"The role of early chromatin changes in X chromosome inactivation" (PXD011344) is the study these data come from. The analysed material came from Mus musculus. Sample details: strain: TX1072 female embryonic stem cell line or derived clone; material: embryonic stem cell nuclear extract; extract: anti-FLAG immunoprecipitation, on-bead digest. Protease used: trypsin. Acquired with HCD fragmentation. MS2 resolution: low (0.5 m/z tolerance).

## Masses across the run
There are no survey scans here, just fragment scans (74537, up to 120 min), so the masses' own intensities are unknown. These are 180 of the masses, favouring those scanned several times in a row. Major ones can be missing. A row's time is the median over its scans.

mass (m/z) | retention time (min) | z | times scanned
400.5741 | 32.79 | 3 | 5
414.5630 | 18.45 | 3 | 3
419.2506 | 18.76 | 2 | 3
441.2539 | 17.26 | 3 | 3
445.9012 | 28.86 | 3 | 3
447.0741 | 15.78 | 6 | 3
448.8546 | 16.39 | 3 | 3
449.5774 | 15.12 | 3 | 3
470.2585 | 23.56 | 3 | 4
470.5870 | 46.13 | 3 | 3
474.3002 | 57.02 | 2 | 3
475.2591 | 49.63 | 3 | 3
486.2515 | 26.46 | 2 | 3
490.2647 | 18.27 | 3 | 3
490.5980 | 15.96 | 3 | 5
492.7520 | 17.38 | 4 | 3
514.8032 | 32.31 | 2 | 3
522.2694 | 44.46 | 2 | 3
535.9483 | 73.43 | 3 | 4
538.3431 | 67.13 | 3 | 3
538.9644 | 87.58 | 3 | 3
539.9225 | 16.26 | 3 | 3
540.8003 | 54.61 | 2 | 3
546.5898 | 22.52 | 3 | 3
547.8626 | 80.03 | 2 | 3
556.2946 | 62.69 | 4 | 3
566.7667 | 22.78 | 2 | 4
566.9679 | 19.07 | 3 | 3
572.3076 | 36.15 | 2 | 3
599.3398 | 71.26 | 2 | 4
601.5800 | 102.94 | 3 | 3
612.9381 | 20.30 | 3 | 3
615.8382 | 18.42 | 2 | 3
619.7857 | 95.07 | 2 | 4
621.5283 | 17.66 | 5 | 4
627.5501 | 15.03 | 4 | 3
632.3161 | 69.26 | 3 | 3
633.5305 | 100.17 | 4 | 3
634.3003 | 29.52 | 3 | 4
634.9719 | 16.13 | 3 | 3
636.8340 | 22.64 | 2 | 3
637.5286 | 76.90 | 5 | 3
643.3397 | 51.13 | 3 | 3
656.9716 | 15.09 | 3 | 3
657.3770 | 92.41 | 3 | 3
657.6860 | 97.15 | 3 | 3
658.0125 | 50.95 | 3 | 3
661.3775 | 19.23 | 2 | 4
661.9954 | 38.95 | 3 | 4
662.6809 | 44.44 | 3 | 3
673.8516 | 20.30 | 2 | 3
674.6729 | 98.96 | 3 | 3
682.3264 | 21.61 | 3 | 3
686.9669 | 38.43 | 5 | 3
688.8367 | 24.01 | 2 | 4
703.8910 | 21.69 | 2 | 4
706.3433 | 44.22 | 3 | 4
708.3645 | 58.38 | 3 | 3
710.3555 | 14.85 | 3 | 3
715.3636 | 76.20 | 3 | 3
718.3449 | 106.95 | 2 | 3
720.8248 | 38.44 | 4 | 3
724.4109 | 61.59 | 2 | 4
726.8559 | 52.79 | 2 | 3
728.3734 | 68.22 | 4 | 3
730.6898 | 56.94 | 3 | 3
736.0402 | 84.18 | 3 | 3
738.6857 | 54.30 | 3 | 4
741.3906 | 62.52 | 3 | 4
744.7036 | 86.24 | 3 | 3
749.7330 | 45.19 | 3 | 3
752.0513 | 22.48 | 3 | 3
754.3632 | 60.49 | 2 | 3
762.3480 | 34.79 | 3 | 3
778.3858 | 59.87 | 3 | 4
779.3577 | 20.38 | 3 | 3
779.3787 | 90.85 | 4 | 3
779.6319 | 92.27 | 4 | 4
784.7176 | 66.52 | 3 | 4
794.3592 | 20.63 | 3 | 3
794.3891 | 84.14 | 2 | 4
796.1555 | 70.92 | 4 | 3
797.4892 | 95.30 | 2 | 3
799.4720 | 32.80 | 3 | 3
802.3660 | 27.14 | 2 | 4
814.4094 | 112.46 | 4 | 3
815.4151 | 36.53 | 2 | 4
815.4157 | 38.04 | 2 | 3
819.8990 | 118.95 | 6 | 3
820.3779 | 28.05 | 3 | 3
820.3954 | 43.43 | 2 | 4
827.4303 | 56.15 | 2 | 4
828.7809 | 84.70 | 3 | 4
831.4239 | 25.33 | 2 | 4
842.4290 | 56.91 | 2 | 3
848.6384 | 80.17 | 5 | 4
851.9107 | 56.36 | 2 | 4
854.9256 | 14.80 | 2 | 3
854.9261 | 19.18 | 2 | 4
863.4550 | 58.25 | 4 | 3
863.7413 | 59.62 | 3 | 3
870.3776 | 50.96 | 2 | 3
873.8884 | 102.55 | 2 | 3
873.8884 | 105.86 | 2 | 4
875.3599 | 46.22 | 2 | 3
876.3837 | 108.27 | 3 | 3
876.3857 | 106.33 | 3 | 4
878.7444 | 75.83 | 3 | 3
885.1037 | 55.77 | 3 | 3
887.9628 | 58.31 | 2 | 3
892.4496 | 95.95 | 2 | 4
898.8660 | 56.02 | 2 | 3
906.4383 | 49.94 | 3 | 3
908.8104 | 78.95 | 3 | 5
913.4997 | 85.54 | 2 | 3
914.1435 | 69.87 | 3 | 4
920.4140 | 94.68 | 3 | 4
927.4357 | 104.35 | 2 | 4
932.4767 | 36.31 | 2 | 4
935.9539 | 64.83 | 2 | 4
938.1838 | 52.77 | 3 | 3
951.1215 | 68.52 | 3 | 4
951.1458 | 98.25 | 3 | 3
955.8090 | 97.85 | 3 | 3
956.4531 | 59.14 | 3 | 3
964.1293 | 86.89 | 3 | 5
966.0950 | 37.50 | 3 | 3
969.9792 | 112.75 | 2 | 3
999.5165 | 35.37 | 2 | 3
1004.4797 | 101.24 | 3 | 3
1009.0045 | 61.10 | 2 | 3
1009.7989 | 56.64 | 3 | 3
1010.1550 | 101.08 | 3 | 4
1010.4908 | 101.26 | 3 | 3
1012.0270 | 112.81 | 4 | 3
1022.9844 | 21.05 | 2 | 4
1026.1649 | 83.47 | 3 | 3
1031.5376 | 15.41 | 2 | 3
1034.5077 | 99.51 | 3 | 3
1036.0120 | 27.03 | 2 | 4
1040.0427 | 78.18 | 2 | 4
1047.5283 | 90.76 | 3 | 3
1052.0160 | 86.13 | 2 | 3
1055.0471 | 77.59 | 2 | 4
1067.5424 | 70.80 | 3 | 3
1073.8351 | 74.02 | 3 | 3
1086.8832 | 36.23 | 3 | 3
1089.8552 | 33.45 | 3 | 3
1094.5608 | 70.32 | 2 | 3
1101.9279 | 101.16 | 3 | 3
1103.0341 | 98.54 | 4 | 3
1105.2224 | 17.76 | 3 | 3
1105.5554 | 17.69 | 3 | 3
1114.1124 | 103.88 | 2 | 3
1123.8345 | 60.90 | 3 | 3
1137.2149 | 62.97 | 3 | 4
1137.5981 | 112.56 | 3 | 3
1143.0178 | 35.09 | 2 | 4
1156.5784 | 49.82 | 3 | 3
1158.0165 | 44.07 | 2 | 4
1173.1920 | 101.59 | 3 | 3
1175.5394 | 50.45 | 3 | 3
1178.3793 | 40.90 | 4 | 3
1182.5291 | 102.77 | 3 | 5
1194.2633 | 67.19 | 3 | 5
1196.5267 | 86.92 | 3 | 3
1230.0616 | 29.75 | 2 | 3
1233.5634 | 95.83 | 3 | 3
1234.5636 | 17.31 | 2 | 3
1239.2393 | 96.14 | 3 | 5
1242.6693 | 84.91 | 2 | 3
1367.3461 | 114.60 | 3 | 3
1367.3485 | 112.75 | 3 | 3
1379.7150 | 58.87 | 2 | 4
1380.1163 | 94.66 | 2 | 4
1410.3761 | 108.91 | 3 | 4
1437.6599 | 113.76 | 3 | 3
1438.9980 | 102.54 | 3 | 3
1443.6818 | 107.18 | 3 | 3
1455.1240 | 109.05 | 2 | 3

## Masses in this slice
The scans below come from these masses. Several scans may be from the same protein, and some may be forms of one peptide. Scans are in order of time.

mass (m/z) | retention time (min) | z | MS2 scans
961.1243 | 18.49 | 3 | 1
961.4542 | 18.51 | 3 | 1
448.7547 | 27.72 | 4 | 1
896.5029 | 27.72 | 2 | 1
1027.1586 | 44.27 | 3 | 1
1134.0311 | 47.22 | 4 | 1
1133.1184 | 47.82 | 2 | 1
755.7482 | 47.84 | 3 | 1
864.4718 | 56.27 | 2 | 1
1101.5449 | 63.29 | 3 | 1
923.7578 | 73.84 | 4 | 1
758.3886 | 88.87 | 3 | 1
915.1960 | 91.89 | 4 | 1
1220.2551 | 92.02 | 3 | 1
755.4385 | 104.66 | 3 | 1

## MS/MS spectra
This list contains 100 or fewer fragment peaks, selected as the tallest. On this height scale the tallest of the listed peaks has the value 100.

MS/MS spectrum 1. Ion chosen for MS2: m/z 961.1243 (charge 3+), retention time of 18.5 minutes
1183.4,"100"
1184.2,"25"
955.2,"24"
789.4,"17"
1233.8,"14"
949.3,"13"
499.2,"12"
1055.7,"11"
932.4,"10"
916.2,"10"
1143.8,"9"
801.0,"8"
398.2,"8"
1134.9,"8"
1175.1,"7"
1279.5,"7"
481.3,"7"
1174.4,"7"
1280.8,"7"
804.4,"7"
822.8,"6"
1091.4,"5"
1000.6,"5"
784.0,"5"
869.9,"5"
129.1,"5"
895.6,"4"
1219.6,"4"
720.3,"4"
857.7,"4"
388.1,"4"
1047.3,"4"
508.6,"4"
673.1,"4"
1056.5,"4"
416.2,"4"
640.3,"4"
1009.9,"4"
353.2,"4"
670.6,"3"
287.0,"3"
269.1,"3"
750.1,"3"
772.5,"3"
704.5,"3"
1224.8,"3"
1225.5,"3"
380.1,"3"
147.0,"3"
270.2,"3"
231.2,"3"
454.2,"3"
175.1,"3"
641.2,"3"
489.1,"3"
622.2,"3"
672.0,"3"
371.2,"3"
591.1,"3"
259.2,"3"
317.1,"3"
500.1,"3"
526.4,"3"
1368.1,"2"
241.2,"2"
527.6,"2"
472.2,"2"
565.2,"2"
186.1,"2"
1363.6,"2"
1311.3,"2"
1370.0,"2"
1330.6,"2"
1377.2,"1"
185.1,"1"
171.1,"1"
Top candidate: AGGTETPSANGEAGGGESAKGYTSEQVAAVK
How sure: 99%
Ion assignments: y9 (932.4); y12 (1280.8); y18 2+ (869.9); y22 2+ (1055.7); y23 2+ (1091.4); y25 2+ (1183.4); y25 3+ (789.4); y26 2+ (1233.8); b2 (129.1); b3 (186.1); b5 (416.2); b9 (772.5); b13 (1143.8); b5-H2O (398.2); b6-H2O (499.2); parent-H2O 3+ (955.2); b6-H2O iso1 (500.1)

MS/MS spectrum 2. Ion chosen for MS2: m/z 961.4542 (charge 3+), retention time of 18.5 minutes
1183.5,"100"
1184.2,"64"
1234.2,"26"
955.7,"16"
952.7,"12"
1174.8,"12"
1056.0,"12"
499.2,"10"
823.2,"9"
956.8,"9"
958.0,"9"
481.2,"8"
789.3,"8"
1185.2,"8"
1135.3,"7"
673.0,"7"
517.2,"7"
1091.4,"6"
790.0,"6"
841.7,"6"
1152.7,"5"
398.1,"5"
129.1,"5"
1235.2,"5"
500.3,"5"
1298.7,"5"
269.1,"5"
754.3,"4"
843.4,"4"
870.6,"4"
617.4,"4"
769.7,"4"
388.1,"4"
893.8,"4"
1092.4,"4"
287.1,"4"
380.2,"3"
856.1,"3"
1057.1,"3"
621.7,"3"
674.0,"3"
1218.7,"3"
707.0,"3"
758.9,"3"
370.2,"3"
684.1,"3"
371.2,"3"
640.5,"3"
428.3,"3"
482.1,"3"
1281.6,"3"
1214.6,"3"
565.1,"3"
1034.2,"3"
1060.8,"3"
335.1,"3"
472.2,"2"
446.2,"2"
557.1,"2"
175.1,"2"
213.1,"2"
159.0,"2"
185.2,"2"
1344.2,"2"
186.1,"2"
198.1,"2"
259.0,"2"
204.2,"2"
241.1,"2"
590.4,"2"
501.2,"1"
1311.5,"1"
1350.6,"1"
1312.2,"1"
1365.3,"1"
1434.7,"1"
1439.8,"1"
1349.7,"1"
Top candidate: AGGTETPSAN(deam)GEAGGGESAKGYTSEQVAAVK
How sure: 45%
Other contenders: AGGTETPSANGEAGGGESAKGYTSEQ(deam)VAAVK (35%); AGGTETPSANGEAGGGESAKGYTSEQVAAVK selected as M+1 (10%)
The extra dalton could be deamidation or an isotope peak.
Ion assignments for the leading candidate: y11 (1152.7); y17 2+ (841.7); y22 2+ (1056.0); y24 2+ (1135.3); y26 2+ (1234.2); y26 3+ (823.2); b4 (287.1); b6 (517.2); y25-H2O 2+ (1174.8); b4-H2O (269.1); b5-H2O (398.1); b6-H2O (499.2); b9-H2O (754.3); y25 2+ or b14-H2O (1183.5); parent-H2O 3+ (955.7)

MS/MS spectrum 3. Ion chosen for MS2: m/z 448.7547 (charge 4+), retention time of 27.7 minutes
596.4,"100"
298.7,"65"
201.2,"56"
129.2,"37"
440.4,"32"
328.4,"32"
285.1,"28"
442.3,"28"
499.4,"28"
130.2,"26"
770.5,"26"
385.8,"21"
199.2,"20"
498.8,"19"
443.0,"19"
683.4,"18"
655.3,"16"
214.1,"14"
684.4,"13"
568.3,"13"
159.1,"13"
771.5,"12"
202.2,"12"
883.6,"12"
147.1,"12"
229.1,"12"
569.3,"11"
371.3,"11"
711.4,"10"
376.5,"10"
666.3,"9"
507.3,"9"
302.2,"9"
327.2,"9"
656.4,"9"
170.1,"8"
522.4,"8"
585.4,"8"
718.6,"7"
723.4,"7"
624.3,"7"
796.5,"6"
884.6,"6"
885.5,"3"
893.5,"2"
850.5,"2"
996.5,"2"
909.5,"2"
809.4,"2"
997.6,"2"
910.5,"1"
Top candidate: DIKPDNLLLDSKGHVK
How sure: 99%
Ion assignments: y1 (147.1); y4 (440.4); y5 (568.3); y6 (655.3); y6 2+ (328.4); y7 (770.5); y7 2+ (385.8); y8 (883.6); y8 2+ (442.3); y9 (996.5); y9 2+ (498.8); y13 2+ (718.6); y14 3+ (522.4); b2 (229.1); b6 (683.4); b7 (796.5); b8 (909.5); y1-H2O (129.2); b6-NH3 (666.3); a2 (201.2); b5 2+ or y5 2+ (285.1); y6 iso1 (656.4); y7 iso1 (771.5); y8 iso1 (884.6); b8 iso1 (910.5); y9 iso1 (997.6)

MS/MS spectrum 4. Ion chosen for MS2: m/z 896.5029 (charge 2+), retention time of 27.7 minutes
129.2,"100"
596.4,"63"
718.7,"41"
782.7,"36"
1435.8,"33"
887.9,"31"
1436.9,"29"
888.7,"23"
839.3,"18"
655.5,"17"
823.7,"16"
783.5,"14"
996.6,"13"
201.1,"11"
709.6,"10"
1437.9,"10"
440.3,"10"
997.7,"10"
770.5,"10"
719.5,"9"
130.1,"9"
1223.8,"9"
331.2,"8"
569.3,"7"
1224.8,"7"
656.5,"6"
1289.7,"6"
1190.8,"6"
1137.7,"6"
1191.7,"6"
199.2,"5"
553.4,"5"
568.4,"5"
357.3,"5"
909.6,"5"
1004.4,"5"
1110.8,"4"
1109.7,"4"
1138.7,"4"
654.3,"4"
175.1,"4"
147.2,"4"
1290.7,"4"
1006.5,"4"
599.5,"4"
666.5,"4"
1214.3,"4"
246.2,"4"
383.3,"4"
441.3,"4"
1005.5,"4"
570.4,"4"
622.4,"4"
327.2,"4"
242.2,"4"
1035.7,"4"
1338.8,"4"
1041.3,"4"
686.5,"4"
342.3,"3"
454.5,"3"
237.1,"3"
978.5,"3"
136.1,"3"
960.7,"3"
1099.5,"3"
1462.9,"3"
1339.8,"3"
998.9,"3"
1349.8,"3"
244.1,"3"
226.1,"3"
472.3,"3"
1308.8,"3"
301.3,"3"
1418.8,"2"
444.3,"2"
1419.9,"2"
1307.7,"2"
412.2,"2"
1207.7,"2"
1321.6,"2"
The same neutral mass as scan 3, at another charge and at about the same time. Recurring here: that scan's b8, y1, y4, y5, y6, y7, y9 and y13 2+.
Top candidate: DIKPDNLLLDSKGHVK
How sure: 99%
Ion assignments: y1 (147.2); y2 (246.2); y3 (383.3); y4 (440.3); y5 (568.4); y6 (655.5); y7 (770.5); y9 (996.6); y10 (1109.7); y11 (1223.8); y12 (1338.8); y13 (1435.8); y13 2+ (718.7); y14 2+ (782.7); y15 2+ (839.3); b3 (357.3); b5 (569.3); b8 (909.6); b10 (1137.7); b15 2+ (823.7); y1-H2O (129.2); y9-H2O (978.5); y13-NH3 (1418.8); y13-H2O 2+ (709.6); b6-NH3 (666.5); b11-NH3 (1207.7); a2 (201.1); parent-H2O 2+ (887.9); y4 iso1 (441.3); y6 iso1 (656.5); y9 iso1 (997.7); b10 iso1 (1138.7); y12 iso1 (1339.8); y13-NH3 iso1 (1419.9); y13 iso1 (1436.9)

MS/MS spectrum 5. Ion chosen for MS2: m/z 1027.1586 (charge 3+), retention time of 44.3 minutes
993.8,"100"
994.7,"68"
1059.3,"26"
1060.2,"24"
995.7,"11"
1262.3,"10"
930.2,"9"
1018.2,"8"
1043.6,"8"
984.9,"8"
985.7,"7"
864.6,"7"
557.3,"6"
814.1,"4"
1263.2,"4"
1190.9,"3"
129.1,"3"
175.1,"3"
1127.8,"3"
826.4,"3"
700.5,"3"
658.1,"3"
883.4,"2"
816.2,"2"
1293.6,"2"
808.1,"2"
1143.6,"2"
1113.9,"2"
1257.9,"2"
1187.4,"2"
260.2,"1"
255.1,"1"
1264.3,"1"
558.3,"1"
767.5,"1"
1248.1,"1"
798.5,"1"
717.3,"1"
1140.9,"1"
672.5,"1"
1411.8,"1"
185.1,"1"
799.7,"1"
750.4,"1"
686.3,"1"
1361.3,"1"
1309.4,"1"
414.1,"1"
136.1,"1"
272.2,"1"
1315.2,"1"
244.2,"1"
Top candidate: (ac)-AEVSRDSEAAERGPEGSSPEAVPGDATIPR
How sure: 90%
Ion assignments: y1 (175.1); y5 (557.3); y8 (826.4); y24 2+ (1190.9); b6 (700.5); b15 2+ (814.1); b22 2+ (1127.8); b25 2+ (1262.3); y5 iso1 (558.3)

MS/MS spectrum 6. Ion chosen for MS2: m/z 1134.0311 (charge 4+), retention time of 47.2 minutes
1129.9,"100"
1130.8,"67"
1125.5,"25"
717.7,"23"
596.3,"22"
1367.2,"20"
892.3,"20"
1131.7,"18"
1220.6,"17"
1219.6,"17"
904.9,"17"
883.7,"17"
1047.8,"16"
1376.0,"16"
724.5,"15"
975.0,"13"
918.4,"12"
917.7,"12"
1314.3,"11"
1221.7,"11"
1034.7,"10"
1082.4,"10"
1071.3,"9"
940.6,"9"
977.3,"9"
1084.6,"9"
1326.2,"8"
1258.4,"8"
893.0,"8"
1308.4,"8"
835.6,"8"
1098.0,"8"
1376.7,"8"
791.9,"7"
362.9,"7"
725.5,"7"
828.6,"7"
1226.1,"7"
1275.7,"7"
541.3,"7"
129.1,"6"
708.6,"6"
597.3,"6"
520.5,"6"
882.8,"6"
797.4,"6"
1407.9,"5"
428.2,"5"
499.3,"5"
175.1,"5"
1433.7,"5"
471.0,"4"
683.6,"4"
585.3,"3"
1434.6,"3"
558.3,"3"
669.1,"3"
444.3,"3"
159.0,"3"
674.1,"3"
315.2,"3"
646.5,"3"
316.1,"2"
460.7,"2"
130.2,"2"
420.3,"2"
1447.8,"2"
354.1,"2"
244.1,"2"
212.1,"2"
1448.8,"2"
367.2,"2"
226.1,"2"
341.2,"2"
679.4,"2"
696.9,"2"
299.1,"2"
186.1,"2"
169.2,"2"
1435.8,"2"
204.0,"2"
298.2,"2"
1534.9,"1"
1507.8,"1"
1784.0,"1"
Top candidate: unidentified

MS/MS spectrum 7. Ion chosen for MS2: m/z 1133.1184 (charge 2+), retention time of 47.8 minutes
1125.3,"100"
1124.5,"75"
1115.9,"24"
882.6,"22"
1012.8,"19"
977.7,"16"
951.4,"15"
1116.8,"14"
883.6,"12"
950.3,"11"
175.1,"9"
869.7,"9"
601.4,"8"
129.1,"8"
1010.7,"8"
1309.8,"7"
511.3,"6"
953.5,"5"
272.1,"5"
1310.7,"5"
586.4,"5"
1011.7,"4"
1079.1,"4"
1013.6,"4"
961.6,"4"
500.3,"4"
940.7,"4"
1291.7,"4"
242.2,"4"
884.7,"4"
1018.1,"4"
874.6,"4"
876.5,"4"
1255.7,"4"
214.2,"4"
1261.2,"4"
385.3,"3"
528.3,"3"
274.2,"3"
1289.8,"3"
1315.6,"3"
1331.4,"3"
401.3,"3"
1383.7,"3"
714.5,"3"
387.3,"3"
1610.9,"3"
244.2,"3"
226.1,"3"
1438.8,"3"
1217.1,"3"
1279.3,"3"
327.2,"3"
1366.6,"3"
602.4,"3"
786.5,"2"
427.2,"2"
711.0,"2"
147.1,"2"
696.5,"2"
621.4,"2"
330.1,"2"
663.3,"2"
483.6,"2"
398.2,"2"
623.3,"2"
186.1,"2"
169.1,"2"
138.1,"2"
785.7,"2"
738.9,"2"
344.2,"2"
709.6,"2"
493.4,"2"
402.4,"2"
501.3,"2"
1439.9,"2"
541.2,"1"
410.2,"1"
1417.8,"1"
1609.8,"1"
Top candidate: QIANTKGNENANGAPAITLLVR
How sure: 99%
Ion assignments: y1 (175.1); y2 (274.2); y3 (387.3); y5 (601.4); y6 (714.5); y7 (785.7); y8 (882.6); y9 (953.5); y10 (1010.7); y13 (1309.8); y14 (1438.8); y17 2+ (869.7); y20 2+ (1012.8); b2 (242.2); b4 (427.2); b5 (528.3); b12 (1255.7); b14 (1383.7); y13-H2O (1291.7); b4-NH3 (410.2); b5-NH3 (511.3); b14-NH3 (1366.6); a2 (214.2); y5 iso1 (602.4); y8 iso1 (883.6); y10 iso1 (1011.7); y13 iso1 (1310.7); y14 iso1 (1439.9)

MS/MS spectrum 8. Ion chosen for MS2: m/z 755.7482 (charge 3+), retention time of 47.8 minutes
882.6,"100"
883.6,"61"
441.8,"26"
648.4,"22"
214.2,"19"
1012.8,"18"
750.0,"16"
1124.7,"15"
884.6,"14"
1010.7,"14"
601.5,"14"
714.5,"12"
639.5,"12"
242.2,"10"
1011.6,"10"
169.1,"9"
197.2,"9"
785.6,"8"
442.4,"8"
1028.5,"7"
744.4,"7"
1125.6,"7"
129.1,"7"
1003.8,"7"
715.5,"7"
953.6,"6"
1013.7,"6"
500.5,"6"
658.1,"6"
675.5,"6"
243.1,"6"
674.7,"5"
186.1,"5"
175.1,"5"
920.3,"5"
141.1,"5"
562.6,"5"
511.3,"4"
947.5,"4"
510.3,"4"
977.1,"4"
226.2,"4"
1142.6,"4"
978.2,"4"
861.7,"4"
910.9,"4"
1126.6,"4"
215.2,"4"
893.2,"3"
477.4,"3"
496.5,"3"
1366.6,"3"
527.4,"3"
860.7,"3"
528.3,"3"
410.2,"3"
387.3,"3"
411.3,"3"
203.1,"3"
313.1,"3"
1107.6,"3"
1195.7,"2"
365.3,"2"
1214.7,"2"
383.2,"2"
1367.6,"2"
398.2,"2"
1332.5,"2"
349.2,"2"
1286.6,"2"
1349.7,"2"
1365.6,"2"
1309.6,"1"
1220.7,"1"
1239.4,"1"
Same neutral mass as scan 7, in a different charge state and at about the same time. Shared peaks include that scan's y3, y5, y6, y7, y8, y9, y10 and y20 2+.
Top candidate: QIANTKGNENANGAPAITLLVR
How sure: 99%
Ion assignments: y1 (175.1); y3 (387.3); y4 (500.5); y5 (601.5); y6 (714.5); y7 (785.6); y8 (882.6); y8 2+ (441.8); y9 (953.6); y9 2+ (477.4); y10 (1010.7); y11 (1124.7); y12 (1195.7); y19 2+ (977.1); y20 2+ (1012.8); b2 (242.2); b3 (313.1); b4-NH3 (410.2); b5-H2O (510.3); b5-NH3 (511.3); b6-NH3 (639.5); a2 (214.2); parent-H2O 3+ (750.0); y6 iso1 (715.5); y10 iso1 (1011.6); y11 iso1 (1125.6)

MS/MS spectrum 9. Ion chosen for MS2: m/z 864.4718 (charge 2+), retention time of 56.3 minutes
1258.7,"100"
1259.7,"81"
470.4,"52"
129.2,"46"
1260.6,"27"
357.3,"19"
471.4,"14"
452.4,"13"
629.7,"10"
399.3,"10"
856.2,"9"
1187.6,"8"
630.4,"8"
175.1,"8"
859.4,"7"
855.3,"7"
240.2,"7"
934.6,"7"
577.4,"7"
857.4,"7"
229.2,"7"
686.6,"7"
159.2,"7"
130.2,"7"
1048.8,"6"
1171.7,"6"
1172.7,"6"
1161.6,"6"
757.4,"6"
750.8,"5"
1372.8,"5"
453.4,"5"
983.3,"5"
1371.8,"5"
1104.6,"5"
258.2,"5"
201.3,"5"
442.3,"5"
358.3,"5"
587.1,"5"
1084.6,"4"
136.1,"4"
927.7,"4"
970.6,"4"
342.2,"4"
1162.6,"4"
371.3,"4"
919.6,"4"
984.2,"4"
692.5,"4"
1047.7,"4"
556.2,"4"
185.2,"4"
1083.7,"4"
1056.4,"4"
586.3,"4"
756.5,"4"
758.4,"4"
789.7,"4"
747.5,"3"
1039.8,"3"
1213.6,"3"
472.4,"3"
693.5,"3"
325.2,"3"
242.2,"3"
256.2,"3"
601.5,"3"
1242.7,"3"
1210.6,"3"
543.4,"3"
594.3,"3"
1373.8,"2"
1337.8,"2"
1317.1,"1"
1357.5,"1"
Top candidate: VEKIPGGIIEDSCVLR
How sure: 99%
Ion assignments: y1 (175.1); y5 (577.4); y6 (692.5); y8 (934.6); y9 (1047.7); y10 (1104.6); y11 (1161.6); y12 (1258.7); y12 2+ (629.7); y13 (1371.8); y13 2+ (686.6); b2 (229.2); b3 (357.3); b4 (470.4); b4-H2O (452.4); a2 (201.3); a4 (442.3); b3 iso1 (358.3); b4 iso1 (471.4); y11 iso1 (1162.6); y12 iso1 (1259.7); y13 iso1 (1372.8)

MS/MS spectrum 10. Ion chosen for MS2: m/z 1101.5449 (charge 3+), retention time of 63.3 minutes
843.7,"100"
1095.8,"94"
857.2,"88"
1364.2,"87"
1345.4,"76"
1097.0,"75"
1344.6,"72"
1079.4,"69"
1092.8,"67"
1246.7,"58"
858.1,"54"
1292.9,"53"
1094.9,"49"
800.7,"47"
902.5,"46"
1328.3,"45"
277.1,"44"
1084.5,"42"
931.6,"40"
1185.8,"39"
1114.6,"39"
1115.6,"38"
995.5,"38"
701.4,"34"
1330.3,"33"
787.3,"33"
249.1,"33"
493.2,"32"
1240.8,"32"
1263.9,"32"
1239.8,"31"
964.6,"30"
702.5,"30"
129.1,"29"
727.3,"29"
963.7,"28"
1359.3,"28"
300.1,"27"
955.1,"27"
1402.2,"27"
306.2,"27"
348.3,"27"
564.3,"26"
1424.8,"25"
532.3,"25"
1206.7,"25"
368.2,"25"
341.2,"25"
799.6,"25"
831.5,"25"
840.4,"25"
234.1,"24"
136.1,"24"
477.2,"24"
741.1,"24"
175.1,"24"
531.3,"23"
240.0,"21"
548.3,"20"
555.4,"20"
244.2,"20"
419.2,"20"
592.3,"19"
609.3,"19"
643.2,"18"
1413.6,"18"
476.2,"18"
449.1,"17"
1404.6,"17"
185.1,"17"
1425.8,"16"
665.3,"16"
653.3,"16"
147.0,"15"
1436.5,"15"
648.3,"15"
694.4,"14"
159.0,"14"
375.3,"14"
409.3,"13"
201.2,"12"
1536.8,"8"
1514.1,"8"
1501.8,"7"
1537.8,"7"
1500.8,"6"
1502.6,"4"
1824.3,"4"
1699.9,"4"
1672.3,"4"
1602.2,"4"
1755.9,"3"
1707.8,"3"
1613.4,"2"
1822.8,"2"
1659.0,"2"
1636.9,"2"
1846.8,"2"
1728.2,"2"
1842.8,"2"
Top candidate: YLAEVAAGDDKKGIVDQ(deam)SQQAYQEAFEISK
How sure: 20%
Other contenders: YLAEVAAGDDKKGIVDQSQ(deam)QAYQEAFEISK (10%)
Too few site-determining ions to place the modification firmly.
Ion assignments for the leading candidate: y1 (147.0); y2 (234.1); y4 (476.2); y6 (694.4); y9 (1114.6); y10 (1185.8); y22 3+ (843.7); y23 2+ (1292.9); y25 2+ (1364.2); y28 2+ (1514.1); b2 (277.1); b3 (348.3); b4 (477.2); b17 3+ (592.3); b18 2+ (931.6); b19 2+ (995.5); b21 2+ (1094.9); b23 2+ (1240.8); y1-H2O (129.1); y12-NH3 (1424.8); y15-NH3 (1755.9); a2 (249.1); a5 (548.3); y26 2+ or b14-H2O (1413.6); parent-H2O 3+ (1095.8); immonium Y (136.1); y12-NH3 iso1 (1425.8)

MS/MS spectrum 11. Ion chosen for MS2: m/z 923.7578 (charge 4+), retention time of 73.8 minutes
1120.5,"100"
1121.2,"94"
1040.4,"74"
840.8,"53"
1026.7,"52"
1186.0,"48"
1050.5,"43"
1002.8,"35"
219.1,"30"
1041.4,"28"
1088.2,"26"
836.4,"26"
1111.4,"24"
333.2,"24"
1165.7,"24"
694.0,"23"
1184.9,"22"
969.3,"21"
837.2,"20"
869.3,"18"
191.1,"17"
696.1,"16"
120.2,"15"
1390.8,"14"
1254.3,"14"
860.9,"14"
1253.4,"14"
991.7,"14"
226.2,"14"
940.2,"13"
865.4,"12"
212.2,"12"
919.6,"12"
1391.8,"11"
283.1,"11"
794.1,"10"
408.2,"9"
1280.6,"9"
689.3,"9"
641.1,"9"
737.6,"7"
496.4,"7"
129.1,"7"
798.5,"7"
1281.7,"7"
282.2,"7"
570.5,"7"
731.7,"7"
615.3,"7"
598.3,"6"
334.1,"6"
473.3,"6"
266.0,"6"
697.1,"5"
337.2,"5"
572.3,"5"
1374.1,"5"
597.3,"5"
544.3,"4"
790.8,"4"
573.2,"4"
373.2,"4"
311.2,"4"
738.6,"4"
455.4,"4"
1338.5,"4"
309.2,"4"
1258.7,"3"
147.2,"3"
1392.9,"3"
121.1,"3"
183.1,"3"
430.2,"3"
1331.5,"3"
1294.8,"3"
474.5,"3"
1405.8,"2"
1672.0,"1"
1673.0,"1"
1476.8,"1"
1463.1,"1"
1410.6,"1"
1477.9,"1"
Top candidate: no peptide assigned

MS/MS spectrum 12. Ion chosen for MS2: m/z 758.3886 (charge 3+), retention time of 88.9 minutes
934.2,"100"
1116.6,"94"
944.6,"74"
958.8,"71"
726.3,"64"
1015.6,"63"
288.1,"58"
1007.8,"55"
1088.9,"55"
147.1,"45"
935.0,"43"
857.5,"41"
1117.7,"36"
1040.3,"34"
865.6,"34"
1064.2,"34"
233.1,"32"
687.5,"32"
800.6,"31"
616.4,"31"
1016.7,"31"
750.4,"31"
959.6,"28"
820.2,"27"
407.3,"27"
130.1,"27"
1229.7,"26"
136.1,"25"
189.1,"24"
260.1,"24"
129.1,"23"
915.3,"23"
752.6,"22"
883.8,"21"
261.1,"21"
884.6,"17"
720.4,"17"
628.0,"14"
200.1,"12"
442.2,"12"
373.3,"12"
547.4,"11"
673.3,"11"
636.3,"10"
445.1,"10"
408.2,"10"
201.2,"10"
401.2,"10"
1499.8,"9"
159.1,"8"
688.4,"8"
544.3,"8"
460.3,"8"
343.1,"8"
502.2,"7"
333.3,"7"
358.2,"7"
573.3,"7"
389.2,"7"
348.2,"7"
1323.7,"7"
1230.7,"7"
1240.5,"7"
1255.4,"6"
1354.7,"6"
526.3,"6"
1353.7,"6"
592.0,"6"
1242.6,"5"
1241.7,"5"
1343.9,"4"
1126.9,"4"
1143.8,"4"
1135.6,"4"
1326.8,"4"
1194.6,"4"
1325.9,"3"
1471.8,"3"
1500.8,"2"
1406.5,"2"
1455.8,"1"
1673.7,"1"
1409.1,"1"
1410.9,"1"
Top candidate: no confident match

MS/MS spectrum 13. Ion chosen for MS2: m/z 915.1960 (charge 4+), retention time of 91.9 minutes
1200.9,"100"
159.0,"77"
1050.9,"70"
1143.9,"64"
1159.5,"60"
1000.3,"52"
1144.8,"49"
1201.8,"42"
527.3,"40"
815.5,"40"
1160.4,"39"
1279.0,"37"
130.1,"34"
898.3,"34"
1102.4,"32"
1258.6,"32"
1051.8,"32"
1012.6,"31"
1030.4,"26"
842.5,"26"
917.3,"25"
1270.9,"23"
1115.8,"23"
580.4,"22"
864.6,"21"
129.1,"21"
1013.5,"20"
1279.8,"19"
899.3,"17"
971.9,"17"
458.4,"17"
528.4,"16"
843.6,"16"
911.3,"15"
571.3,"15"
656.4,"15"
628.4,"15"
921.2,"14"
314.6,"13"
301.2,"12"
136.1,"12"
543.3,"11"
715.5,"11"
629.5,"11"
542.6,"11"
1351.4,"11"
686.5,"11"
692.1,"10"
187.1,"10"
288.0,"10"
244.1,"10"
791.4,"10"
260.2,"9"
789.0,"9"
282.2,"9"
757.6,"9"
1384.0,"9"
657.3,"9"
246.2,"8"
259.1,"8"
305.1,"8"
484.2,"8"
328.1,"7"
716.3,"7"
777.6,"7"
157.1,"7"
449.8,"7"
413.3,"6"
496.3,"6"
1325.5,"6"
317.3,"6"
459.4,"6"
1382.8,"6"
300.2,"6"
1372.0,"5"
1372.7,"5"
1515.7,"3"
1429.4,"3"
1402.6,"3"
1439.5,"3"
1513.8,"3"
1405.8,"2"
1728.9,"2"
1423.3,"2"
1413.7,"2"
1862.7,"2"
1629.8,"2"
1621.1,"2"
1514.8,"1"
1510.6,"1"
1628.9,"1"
Top candidate: HTQESCETWGVNGETGTLVDMKELGIWEPLAVK
How sure: 99%
Ion assignments: y2 (246.2); y3 (317.3); y5 (527.3); y6 (656.4); y7 (842.5); y9 (1012.6); y12 (1382.8); y12 2+ (692.1); y13 (1513.8); y13 2+ (757.6); y14 (1628.9); y15 2+ (864.6); y16 2+ (921.2); y17 2+ (971.9); y18 2+ (1000.3); y19 2+ (1050.9); y21 2+ (1143.9); y22 2+ (1200.9); y24 2+ (1279.0); y25 2+ (1372.0); b4 (496.3); b9 (1102.4); b10 (1159.5); b10 2+ (580.4); b11 (1258.6); b12 (1372.7); b13 2+ (715.5); y1-H2O (129.1); y1-NH3 (130.1); y3-NH3 (300.2); y4-NH3 (413.3); b8-H2O (898.3); immonium W (159.0); y5 iso1 (528.4); y7 iso1 (843.6); y9 iso1 (1013.5); b10 iso1 (1160.4); y13 iso1 (1514.8)

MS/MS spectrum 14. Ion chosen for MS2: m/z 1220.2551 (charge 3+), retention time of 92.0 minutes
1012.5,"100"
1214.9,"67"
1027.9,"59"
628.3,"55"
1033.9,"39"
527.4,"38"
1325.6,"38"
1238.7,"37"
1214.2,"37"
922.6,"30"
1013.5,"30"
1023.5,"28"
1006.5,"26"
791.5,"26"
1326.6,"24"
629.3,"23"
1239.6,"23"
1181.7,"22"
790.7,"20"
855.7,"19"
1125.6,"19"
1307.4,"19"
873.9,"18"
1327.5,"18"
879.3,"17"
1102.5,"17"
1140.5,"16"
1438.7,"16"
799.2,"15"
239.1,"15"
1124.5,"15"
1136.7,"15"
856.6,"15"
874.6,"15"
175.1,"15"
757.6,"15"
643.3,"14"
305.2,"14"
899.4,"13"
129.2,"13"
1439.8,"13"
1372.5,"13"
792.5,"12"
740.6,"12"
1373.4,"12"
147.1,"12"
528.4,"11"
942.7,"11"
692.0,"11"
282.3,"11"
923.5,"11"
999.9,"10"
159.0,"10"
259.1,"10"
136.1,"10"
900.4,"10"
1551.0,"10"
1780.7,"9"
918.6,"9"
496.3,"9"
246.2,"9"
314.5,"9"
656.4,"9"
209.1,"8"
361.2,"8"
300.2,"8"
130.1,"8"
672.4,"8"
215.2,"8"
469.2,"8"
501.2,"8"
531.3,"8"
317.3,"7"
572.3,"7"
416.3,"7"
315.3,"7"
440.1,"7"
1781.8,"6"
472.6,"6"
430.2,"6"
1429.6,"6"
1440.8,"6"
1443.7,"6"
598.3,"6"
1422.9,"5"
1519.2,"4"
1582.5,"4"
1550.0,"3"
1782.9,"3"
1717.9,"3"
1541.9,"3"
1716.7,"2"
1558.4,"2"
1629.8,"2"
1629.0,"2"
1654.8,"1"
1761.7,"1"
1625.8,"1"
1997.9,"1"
Top candidate: HTQESCETWGVN(deam)GETGTLVDMKELGIWEPLAVK
How sure: 50%
Other contenders: HTQESCETWGVNGETGTLVDMKELGIWEPLAVK selected as M+1 (15%)
The extra dalton could be deamidation or an isotope peak.
Ion assignments for the leading candidate: y1 (147.1); y2 (246.2); y3 (317.3); y4 (430.2); y5 (527.4); y6 (656.4); y9 (1012.5); y10 (1125.6); y11 2+ (628.3); y12 2+ (692.0); y13 2+ (757.6); y14 (1629.0); y18 2+ (999.9); y25 2+ (1372.5); y26 2+ (1422.9); y29 2+ (1582.5); b2 (239.1); b4 (496.3); b9 (1102.5); y1-H2O (129.2); y3-NH3 (300.2); b8-NH3 (899.4); parent-H2O 3+ (1214.2); immonium W (159.0); y5 iso1 (528.4); b8-NH3 iso1 (900.4); y9 iso1 (1013.5)

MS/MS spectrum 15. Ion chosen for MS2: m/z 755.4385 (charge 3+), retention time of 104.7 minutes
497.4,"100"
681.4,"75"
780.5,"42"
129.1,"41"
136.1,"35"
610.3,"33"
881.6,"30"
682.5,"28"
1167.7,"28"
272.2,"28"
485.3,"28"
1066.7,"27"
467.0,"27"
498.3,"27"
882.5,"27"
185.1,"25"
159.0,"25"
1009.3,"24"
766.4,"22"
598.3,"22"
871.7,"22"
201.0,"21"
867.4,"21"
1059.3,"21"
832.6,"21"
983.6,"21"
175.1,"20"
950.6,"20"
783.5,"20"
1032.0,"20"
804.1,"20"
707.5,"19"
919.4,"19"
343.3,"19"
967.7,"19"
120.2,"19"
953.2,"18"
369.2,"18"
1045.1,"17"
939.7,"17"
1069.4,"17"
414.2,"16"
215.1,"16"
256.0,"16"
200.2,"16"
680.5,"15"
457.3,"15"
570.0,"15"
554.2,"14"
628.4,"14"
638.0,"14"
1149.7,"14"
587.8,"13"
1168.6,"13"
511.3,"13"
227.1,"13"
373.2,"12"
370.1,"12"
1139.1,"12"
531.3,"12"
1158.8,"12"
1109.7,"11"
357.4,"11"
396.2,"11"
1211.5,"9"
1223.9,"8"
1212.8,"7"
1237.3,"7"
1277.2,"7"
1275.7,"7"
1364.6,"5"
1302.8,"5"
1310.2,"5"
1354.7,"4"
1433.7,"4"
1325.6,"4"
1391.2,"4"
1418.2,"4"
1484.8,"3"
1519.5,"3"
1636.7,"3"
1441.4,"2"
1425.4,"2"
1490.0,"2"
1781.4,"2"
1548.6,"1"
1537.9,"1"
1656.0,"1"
Top candidate: SALAAAILATTLTGQTVAIPQPR
How sure: 99%
Ion assignments: y1 (175.1); y4 (497.4); y5 (610.3); y6 (681.4); y7 (780.5); y8 (881.6); y10 (1066.7); y11 (1167.7); b2 (159.0); b4 (343.3); b5 (414.2); b6 (485.3); b7 (598.3); b14 2+ (628.4); b16 (1484.8); b5-H2O (396.2); b17-H2O 2+ (783.5); a6 (457.3); y2 or b3 (272.2); y4 iso1 (498.3); y6 iso1 (682.5); y11 iso1 (1168.6)

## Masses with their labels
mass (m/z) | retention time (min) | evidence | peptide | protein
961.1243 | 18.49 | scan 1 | AGGTETPSANGEAGGGESAKGYTSEQVAAVK | Dnajb12
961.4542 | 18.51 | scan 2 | AGGTETPSAN(deam)GEAGGGESAKGYTSEQVAAVK (uncertain) | Dnajb12
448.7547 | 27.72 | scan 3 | DIKPDNLLLDSKGHVK | Stk38
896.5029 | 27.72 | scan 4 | DIKPDNLLLDSKGHVK | Stk38
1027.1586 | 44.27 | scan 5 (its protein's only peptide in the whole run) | (ac)-AEVSRDSEAAERGPEGSSPEAVPGDATIPR | Pmf1 (rests on one peptide)
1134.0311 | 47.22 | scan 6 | unknown | -
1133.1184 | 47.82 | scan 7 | QIANTKGNENANGAPAITLLVR | Supt16h
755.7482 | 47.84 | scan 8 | QIANTKGNENANGAPAITLLVR | Supt16h
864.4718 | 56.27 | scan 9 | VEKIPGGIIEDSCVLR | Cct3
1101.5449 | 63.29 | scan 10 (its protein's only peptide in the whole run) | YLAEVAAGDDKKGIVDQ(deam)SQQAYQEAFEISK (only a guess) | Ywhaz, if the peptide is right (rests on one peptide)
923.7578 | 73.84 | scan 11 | unknown | -
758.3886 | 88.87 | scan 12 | unknown | -
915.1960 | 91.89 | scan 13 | HTQESCETWGVNGETGTLVDMKELGIWEPLAVK | Cct3
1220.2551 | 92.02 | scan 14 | HTQESCETWGVN(deam)GETGTLVDMKELGIWEPLAVK (only a guess) | Cct3, if the peptide is right
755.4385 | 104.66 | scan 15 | SALAAAILATTLTGQTVAIPQPR | Cep89

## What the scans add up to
- Scans 9 and 13: 2 peptides of T-complex protein 1 subunit gamma (Cct3, P80318). These scans cover residues 201-216 and 470-502 of its 545 residues. Scan 14 may belong here too.